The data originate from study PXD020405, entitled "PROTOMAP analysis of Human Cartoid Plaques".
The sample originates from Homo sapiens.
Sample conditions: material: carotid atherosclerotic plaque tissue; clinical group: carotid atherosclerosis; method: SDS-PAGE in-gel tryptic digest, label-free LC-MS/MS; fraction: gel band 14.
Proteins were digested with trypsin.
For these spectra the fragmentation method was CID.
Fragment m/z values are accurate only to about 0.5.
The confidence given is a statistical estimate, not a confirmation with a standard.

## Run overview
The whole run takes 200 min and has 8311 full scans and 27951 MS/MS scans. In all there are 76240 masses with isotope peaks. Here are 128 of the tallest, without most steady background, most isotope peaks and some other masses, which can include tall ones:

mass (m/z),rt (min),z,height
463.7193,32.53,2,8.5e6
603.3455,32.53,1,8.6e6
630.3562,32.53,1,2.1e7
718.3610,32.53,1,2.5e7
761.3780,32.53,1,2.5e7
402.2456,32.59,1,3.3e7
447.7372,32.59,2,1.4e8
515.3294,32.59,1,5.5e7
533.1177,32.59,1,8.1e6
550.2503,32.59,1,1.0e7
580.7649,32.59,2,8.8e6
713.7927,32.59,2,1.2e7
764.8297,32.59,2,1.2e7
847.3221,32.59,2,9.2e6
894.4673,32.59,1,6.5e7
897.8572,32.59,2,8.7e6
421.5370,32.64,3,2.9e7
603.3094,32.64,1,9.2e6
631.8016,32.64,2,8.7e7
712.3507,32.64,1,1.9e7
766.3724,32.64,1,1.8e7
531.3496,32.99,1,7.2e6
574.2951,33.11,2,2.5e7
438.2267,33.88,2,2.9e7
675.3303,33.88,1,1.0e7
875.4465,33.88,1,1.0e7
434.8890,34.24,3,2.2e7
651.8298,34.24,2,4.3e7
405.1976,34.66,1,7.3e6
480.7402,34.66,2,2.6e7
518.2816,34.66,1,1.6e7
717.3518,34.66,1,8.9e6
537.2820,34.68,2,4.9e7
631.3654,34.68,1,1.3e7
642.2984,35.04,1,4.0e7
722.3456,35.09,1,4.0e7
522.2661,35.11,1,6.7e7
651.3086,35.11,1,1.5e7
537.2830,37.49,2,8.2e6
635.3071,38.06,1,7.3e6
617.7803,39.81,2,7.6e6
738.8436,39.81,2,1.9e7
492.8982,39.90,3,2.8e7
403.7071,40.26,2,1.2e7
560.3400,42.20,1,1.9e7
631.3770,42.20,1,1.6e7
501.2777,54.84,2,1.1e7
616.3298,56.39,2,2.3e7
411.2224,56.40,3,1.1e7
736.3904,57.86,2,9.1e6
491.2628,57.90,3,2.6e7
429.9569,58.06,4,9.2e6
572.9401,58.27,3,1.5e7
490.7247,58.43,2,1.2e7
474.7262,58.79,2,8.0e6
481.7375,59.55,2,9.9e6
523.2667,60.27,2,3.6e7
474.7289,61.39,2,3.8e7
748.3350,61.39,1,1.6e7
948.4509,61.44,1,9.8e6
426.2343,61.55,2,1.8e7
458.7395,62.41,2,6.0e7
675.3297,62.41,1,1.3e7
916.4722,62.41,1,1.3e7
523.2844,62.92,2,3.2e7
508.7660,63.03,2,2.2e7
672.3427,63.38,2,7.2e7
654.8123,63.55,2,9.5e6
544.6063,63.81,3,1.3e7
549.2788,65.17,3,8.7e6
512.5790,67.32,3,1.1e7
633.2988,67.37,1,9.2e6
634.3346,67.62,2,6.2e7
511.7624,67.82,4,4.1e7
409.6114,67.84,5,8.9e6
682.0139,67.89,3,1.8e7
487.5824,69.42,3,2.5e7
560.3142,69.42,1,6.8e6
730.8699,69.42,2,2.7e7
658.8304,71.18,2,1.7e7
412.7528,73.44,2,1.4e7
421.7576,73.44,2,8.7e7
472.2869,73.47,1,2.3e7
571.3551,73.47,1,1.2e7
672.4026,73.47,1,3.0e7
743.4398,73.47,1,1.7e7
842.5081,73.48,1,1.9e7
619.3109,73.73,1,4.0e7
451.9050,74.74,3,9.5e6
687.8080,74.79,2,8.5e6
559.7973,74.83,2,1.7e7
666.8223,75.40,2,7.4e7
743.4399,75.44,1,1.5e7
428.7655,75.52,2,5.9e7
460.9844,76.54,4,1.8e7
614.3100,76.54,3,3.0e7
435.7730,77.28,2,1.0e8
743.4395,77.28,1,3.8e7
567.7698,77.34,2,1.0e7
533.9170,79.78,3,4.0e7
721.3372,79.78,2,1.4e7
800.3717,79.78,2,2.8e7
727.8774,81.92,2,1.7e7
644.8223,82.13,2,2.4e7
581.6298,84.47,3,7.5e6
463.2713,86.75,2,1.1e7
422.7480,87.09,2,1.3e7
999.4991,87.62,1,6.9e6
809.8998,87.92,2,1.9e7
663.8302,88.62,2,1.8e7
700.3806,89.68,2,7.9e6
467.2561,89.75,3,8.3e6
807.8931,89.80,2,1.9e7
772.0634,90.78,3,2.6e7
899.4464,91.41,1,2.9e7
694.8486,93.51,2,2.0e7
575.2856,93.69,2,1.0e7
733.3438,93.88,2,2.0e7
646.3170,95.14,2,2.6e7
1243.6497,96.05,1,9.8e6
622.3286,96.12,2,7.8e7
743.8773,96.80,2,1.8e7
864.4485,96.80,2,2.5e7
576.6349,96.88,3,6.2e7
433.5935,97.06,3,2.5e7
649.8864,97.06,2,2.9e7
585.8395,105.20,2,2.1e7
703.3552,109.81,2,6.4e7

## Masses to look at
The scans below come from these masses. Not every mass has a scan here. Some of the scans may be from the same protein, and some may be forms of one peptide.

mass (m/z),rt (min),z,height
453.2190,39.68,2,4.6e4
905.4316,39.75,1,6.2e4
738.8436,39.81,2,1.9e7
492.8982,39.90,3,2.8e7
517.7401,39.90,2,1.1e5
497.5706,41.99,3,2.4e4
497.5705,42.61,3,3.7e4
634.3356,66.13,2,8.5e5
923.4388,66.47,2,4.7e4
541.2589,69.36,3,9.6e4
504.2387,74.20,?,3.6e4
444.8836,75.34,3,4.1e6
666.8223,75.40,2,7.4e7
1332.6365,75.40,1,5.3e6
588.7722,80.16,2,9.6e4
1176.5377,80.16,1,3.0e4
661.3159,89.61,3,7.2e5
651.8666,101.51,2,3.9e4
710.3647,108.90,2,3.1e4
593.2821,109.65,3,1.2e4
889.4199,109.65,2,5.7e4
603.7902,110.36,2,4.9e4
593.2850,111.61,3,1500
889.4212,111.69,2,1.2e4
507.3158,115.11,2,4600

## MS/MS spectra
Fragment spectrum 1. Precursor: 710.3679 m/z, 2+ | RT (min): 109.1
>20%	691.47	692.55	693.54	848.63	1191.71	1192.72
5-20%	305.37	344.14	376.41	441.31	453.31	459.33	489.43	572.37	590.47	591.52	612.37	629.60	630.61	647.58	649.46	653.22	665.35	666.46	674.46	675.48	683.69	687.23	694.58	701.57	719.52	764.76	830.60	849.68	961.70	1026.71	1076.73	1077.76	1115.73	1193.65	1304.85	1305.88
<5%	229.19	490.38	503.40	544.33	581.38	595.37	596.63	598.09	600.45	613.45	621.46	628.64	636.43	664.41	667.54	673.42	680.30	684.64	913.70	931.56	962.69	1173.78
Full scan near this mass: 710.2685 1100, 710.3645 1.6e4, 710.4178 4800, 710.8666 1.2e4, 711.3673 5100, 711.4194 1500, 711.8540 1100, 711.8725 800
Candidate peptides: unidentified

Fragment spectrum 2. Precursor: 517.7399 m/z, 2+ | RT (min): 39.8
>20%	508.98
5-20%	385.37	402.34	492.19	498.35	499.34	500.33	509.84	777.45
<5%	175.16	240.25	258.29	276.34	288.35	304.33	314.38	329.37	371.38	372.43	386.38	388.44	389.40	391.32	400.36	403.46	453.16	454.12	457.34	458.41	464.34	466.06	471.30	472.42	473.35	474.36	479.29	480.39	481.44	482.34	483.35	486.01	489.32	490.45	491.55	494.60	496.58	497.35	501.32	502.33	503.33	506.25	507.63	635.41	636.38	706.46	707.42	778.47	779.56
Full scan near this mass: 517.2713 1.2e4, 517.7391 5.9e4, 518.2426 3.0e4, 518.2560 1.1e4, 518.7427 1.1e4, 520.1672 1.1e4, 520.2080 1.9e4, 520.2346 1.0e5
Candidate peptides:
1. EKAADESER: secure
Peak labels:
304.33 → y2
635.41 → y5
706.46 → y6
777.45 → y7
258.29 → b2
240.25 → b2-H2O
497.35 → b5-H2O
498.35 → b5-NH3
508.98 → precursor-H2O++
636.38 → y5 13C
707.42 → y6 13C
778.47 → y7 13C

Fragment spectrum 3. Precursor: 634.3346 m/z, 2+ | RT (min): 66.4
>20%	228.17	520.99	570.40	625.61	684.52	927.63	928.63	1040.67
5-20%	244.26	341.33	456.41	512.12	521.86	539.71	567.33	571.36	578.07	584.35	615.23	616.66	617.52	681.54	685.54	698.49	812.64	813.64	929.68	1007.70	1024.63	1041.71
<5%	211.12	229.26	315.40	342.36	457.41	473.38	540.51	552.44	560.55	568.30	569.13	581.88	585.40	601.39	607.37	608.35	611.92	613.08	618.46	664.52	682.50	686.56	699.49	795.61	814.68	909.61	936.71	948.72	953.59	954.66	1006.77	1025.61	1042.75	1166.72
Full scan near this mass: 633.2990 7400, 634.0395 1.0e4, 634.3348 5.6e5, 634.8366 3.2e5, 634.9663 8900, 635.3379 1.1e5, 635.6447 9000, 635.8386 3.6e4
Candidate peptides: no reliable match

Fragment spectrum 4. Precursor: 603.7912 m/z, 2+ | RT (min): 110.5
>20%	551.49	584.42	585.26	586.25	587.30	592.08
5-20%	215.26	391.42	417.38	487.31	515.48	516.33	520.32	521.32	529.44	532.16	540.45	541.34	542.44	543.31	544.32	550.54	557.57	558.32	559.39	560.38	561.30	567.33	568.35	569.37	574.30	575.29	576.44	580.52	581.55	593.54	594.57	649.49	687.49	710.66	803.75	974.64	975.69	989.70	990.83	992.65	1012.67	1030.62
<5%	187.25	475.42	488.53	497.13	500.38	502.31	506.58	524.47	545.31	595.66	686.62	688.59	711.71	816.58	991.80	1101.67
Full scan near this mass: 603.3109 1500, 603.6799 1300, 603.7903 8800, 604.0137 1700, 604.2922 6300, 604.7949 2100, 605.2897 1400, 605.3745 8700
Candidate peptides:
1. TIDDLEETLAS: probable
Peak labels:
391.42 → y4
520.32 → y5
649.49 → y6
992.65 → y9
215.26 → b2
558.32 → b5
687.49 → b6
816.58 → b7
1030.62 → b9
1101.67 → b10
502.31 → y5-H2O
974.64 → y9-H2O
540.45 → b5-H2O
1012.67 → b9-H2O
187.25 → a2
417.38 → a4
521.32 → y5 13C
688.59 → b6 13C
975.69 → y9-H2O 13C

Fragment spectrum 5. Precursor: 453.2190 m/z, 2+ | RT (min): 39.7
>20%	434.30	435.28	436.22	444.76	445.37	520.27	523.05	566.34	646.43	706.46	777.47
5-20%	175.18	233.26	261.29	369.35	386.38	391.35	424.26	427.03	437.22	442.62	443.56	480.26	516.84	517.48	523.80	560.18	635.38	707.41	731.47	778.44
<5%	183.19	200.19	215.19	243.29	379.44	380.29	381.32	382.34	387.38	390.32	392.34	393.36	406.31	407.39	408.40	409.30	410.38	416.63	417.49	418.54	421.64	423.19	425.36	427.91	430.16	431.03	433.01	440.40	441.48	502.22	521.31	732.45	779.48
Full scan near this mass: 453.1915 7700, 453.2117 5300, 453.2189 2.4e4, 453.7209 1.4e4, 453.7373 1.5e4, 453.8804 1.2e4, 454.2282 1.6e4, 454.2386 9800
Against scan 2, this peptide measures about 129.04 Da lighter. The peaks in common include that scan's y5, y6 and y7. Moved by the same mass: scan 2's y2 to 175.18 (y1 here).
Candidate peptides:
1. KAADESER: secure
Peak labels:
175.18 → y1
391.35 → y3
520.27 → y4
635.38 → y5
706.46 → y6
777.47 → y7
200.19 → b2
386.38 → b4
731.47 → b7
183.19 → b2-NH3
369.35 → b4-NH3
243.29 → a3
387.38 → b4 13C
521.31 → y4 13C
707.41 → y6 13C
732.45 → b7 13C
778.44 → y7 13C

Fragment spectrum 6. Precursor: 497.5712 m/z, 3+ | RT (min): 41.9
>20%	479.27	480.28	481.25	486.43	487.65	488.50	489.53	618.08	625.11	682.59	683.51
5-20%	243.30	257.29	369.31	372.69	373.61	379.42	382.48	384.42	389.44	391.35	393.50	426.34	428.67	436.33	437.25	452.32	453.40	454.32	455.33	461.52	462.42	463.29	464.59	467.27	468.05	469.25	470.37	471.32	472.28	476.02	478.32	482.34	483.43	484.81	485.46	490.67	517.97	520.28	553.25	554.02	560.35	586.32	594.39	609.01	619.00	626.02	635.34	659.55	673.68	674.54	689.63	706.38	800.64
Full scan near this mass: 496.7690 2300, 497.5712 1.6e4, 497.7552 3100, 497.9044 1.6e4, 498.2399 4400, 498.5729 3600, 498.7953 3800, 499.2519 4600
Candidate peptides:
1. LEE[+14.0157]AEKAADESER: uncertain
2. LE[+14.0157]EAEKAADESER: outside chance
3. LEEAE[+14.0157]KAADESER: outside chance
The peaks do not settle the modification site.
Peak labels (top candidate):
391.35 → y3
520.28 → y4
635.34 → y5
706.38 → y6
389.44 → y7++
453.40 → y8++
517.97 → y9++
553.25 → y10++
625.11 → y11++
243.30 → b2
586.32 → b5
486.43 → b9++
594.39 → b11++
384.42 → b7-H2O++

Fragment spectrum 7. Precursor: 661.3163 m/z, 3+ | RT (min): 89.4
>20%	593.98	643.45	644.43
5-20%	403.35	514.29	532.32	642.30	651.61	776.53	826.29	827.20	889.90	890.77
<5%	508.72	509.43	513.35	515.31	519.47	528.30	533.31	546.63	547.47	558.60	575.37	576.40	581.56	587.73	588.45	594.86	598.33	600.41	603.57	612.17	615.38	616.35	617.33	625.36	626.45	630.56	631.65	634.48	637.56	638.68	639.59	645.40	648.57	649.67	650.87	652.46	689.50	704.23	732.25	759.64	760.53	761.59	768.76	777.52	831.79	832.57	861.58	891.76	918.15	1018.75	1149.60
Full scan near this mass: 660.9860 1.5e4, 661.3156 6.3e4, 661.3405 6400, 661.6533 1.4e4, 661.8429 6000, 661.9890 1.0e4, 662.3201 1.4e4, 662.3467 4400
Candidate peptides:
1. AMKDEEKMELQ[+0.9840]EMQLK: uncertain
2. AMKDEEKMELQEMQLK isolated at M+1: outside chance
Peak labels (top candidate):
519.47 → y4
648.57 → y5
826.29 → y13++
575.37 → b5
832.57 → b7
603.57 → b10++
532.32 → b13+++
890.77 → y7 or y14++

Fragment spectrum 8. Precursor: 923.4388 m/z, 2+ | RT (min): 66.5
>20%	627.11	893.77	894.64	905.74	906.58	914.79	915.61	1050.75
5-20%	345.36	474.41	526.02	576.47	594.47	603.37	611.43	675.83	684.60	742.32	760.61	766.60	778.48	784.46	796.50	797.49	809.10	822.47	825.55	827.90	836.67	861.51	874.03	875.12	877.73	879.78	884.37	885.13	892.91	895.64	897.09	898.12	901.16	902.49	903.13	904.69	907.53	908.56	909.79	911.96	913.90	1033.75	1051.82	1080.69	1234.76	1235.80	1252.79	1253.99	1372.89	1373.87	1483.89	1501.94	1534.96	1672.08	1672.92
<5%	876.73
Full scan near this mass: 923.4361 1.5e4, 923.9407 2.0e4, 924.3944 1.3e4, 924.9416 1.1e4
Candidate peptides:
1. [+27.9949]-HIAEDSDRKYEEVAR: favoured
Peak labels:
345.36 → y3
474.41 → y4
603.37 → y5
766.60 → y6
894.64 → y7
1050.75 → y8
526.02 → y8++
1252.79 → y10
627.11 → y10++
684.60 → y11++
784.46 → y13++
594.47 → b5
796.50 → b7
1080.69 → b9
1372.89 → b11
1501.94 → b12
1672.08 → b14
836.67 → b14++
876.73 → y7-H2O
877.73 → y7-NH3
1033.75 → y8-NH3
1234.76 → y10-H2O
1235.80 → y10-NH3
576.47 → b5-H2O
778.48 → b7-H2O
1483.89 → b12-H2O
914.79 → precursor-H2O++
797.49 → b7 13C
895.64 → y7 13C
1051.82 → y8 13C
1373.87 → b11 13C
1672.92 → b14 13C

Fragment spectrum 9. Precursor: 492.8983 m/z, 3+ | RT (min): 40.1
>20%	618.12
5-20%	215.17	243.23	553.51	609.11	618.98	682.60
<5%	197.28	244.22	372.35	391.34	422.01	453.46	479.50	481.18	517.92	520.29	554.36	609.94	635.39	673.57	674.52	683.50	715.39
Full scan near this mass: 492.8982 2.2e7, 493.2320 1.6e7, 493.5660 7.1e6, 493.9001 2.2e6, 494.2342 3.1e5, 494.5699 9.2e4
Relative to scan 5, this peptide measures about 571.25 Da heavier. Recurring here: scan 5's y3, y4 and y5.
Candidate peptides:
1. LEEAEKAADESER: secure
Peak labels:
391.34 → y3
520.29 → y4
635.39 → y5
517.92 → y9++
553.51 → y10++
618.12 → y11++
682.60 → y12++
243.23 → b2
372.35 → b3
479.50 → b9++
609.11 → y11-H2O++
673.57 → y12-H2O++
215.17 → a2

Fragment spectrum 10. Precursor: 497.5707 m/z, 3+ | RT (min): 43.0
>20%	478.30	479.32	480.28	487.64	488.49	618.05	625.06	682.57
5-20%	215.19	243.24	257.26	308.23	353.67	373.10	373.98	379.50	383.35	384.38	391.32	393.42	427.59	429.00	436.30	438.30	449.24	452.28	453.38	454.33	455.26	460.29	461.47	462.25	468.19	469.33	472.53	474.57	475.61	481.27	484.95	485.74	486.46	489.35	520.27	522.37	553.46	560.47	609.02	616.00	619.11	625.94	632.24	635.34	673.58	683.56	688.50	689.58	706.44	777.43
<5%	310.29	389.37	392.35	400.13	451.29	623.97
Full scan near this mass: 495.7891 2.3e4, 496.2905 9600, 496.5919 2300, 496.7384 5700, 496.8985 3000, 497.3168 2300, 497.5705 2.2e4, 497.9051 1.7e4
Candidate peptides:
1. LEE[+14.0157]AEKAADESER: outside chance
2. LEEAE[+14.0157]KAADESER: outside chance
3. LEEAEK[+14.0157]AADESER: outside chance
4. LE[+14.0157]EAEKAADESER: outside chance
The peaks do not settle the modification site.
Peak labels (top candidate):
391.32 → y3
520.27 → y4
635.34 → y5
706.44 → y6
353.67 → y6++
777.43 → y7
389.37 → y7++
453.38 → y8++
553.46 → y10++
625.06 → y11++
689.58 → y12++
243.24 → b2
393.42 → b7++
429.00 → b8++
486.46 → b9++
384.38 → b7-H2O++
215.19 → a2

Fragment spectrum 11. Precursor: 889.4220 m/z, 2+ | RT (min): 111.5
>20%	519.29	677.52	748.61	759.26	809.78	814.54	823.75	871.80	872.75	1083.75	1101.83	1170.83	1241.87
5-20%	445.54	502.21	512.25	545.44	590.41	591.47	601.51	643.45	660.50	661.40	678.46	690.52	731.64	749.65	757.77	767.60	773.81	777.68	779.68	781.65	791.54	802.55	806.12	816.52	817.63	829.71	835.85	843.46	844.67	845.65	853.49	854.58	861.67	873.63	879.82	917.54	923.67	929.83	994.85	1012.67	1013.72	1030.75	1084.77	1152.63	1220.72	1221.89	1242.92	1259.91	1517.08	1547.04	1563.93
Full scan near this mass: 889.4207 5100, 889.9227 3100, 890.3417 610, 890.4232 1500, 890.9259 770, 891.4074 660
Relative to scan 4, this peptide measures about 571.26 Da heavier. The peaks in common include that scan's b7, b9 and b10. Shifted by that mass: that scan's y6 to 1220.72 (y11 here), y9 to 1563.93 (y14 here).
Candidate peptides:
1. TIDDLEETLASAKEEN: secure
Peak labels:
519.29 → y4
590.41 → y5
677.52 → y6
748.61 → y7
861.67 → y8
1220.72 → y11
1563.93 → y14
445.54 → b4
816.52 → b7
917.54 → b8
1030.75 → b9
1101.83 → b10
1259.91 → b12
1517.08 → b14
823.75 → b15++
660.50 → y6-NH3
1012.67 → b9-H2O
1083.75 → b10-H2O
1170.83 → b11-H2O
1241.87 → b12-H2O
661.40 → y6-NH3 13C
678.46 → y6 13C
749.65 → y7 13C
1013.72 → b9-H2O 13C
1084.77 → b10-H2O 13C
1221.89 → y11 13C
1242.92 → b12-H2O 13C

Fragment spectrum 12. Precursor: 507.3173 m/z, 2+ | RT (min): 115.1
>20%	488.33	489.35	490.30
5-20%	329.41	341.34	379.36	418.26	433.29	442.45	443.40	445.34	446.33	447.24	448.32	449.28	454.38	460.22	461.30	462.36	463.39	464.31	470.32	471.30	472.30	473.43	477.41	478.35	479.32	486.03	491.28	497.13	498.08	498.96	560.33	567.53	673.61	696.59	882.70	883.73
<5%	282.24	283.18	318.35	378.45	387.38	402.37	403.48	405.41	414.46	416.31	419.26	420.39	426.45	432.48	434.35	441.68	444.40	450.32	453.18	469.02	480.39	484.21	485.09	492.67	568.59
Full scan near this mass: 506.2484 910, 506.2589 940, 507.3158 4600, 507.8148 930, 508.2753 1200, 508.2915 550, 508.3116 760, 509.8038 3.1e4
Candidate peptides:
1. KLVILEGEL: uncertain
Peak labels:
318.35 → y3
447.24 → y4
560.33 → y5
341.34 → b3
454.38 → b4
567.53 → b5
696.59 → b6
882.70 → b8
568.59 → b5 13C
883.73 → b8 13C

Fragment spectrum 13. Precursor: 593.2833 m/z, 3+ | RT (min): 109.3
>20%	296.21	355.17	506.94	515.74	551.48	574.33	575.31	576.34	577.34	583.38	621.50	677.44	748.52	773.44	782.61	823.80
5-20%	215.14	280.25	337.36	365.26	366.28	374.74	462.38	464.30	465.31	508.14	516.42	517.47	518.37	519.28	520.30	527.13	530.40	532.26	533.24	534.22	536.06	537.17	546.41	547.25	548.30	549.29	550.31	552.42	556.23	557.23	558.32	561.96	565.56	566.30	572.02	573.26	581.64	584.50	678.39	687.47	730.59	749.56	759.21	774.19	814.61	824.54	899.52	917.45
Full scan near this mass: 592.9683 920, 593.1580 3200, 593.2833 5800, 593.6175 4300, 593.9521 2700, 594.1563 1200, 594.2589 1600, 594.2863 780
The same neutral mass as scan 11, in a different charge state, but 2 min earlier. The peaks in common include scan 11's b8, b15++, y4, y6 and y7.
Candidate peptides:
1. TIDDLEETLASAKEEN: secure
Peak labels:
519.28 → y4
677.44 → y6
748.52 → y7
374.74 → y7++
546.41 → y10++
782.61 → y14++
215.14 → b2
687.47 → b6
917.45 → b8
515.74 → b9++
551.48 → b10++
759.21 → b14++
823.80 → b15++
573.26 → y5-NH3
899.52 → b8-H2O
506.94 → b9-H2O++
621.50 → b12-H2O++
814.61 → b15-H2O++
520.30 → y4 13C
678.39 → y6 13C
749.56 → y7 13C

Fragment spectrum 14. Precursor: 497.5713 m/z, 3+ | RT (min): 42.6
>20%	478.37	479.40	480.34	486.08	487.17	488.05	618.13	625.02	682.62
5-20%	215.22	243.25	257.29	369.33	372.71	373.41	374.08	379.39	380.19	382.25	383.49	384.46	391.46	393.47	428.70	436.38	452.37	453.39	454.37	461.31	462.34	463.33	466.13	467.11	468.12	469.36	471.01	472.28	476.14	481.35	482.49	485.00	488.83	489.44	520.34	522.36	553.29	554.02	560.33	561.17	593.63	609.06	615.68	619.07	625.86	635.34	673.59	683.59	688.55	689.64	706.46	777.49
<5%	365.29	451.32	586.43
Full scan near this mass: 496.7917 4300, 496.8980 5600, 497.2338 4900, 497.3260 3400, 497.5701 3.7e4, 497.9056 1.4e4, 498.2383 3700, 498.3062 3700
Against scan 9, the neutral mass is about 14.02 Da heavier. Recurring here: scan 9's b2, y3, y4, y5 and y10++. Moved by the same mass, divided by the ion's charge: scan 9's y11++ to 625.02, y12++ to 689.64.
Candidate peptides:
1. LEE[+14.0157]AEKAADESER: uncertain
2. LE[+14.0157]EAEKAADESER: outside chance
3. LEEAE[+14.0157]KAADESER: outside chance
The peaks do not settle the modification site.
Peak labels (top candidate):
391.46 → y3
520.34 → y4
635.34 → y5
706.46 → y6
777.49 → y7
453.39 → y8++
553.29 → y10++
625.02 → y11++
689.64 → y12++
243.25 → b2
586.43 → b5
393.47 → b7++
384.46 → b7-H2O++
215.22 → a2

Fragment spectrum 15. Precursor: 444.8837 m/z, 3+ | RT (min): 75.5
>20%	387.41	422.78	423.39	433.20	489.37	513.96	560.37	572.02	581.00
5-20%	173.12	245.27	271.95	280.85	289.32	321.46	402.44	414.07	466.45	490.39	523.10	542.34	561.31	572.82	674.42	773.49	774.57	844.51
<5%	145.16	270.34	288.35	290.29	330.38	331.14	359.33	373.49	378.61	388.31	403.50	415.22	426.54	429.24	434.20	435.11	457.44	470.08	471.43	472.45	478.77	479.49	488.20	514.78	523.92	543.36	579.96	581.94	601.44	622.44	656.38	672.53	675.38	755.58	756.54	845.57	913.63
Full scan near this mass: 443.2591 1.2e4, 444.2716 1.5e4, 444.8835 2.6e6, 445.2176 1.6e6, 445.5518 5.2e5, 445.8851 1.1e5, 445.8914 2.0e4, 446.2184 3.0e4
Candidate peptides:
1. ATDAEADVASLNR: secure
Peak labels:
289.32 → y2
402.44 → y3
489.37 → y4
560.37 → y5
330.38 → y6++
423.39 → y8++
581.00 → y11++
173.12 → b2
288.35 → b3
359.33 → b4
674.42 → b7
773.49 → b8
387.41 → b8++
844.51 → b9
422.78 → b9++
466.45 → b10++
523.10 → b11++
321.46 → y6-H2O++
572.02 → y11-H2O++
270.34 → b3-H2O
414.07 → b9-H2O++
457.44 → b10-H2O++
513.96 → b11-H2O++
403.50 → y3 13C
490.39 → y4 13C
561.31 → y5 13C
675.38 → b7 13C

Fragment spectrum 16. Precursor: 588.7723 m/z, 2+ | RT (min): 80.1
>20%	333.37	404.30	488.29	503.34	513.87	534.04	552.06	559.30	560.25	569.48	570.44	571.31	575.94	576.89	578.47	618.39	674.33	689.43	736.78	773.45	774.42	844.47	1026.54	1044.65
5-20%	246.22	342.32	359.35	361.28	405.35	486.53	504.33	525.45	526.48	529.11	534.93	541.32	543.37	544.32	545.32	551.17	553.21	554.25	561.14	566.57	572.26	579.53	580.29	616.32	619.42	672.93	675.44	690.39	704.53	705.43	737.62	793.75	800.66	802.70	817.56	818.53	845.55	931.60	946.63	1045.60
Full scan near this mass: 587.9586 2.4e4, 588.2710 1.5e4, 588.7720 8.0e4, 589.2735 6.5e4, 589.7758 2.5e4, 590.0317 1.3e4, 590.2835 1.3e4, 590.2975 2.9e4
Against scan 15, the neutral mass is about 156.10 Da lighter. The peaks in common include scan 15's b4, b7, b8 and b9. Shifted by that mass: scan 15's y3 to 246.22 (y2 here), y4 to 333.37 (y3 here), y5 to 404.30 (y4 here).
Candidate peptides:
1. ATDAEADVASLN: secure
Peak labels:
246.22 → y2
333.37 → y3
404.30 → y4
503.34 → y5
618.39 → y6
689.43 → y7
359.35 → b4
488.29 → b5
559.30 → b6
674.33 → b7
773.45 → b8
844.47 → b9
931.60 → b10
1044.65 → b11
541.32 → b6-H2O
1026.54 → b11-H2O
405.35 → y4 13C
504.33 → y5 13C
619.42 → y6 13C
675.44 → b7 13C
690.39 → y7 13C
774.42 → b8 13C
845.55 → b9 13C
1045.60 → b11 13C

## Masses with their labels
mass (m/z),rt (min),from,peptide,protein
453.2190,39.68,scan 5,KAADESER,TPM2 (or a close relative)
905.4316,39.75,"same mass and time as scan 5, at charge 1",KAADESER,TPM2 (or a close relative)
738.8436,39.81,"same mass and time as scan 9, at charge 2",LEEAEKAADESER,TPM2 (or a close relative)
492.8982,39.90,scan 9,LEEAEKAADESER,TPM2 (or a close relative)
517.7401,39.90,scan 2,EKAADESER,TPM2 (or a close relative)
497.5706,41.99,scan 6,LEE[+14.0157]AEKAADESER (site uncertain),TPM2 (or a close relative)
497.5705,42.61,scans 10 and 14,LEE[+14.0157]AEKAADESER (site uncertain),TPM2 (or a close relative)
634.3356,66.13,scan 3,unknown,-
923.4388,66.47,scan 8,[+27.9949]-HIAEDSDRKYEEVAR (uncertain),"TPM2, if the peptide is right"
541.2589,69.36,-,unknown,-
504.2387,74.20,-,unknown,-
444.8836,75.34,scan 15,ATDAEADVASLNR,TPM2 (or a close relative)
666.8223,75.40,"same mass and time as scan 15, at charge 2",ATDAEADVASLNR,TPM2 (or a close relative)
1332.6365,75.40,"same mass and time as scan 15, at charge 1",ATDAEADVASLNR,TPM2 (or a close relative)
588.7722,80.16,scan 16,ATDAEADVASLN,TPM2 (or a close relative)
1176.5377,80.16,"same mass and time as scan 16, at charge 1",ATDAEADVASLN,TPM2 (or a close relative)
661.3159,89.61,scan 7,AMKDEEKMELQ[+0.9840]EMQLK (only a guess),"TPM2 (or a close relative), if the peptide is right"
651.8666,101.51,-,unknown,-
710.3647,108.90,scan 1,unknown,-
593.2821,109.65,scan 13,TIDDLEETLASAKEEN,TPM2 (or a close relative)
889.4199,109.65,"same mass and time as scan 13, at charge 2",TIDDLEETLASAKEEN,TPM2 (or a close relative)
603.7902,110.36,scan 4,TIDDLEETLAS,TPM2 (or a close relative)
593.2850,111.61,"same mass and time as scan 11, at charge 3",TIDDLEETLASAKEEN,TPM2 (or a close relative)
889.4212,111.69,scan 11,TIDDLEETLASAKEEN,TPM2 (or a close relative)
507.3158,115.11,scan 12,KLVILEGEL (uncertain),"TPM2 (or a close relative), if the peptide is right"

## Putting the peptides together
- Scans 2, 5, 6, 9, 10, 14, 15 and 16: 5 peptides of Tropomyosin beta chain (TPM2, P07951). These scans cover residues 78-90 and 113-125 of its 284 residues. Each could also come from a close relative. Scans 7, 8 and 12 may belong here too.
- Scans 4, 11 and 13: 2 peptides of Isoform 2 of Tropomyosin beta chain (TPM2, P07951-2). These scans cover residues 252-267 of its 284 residues. Each could also come from a close relative.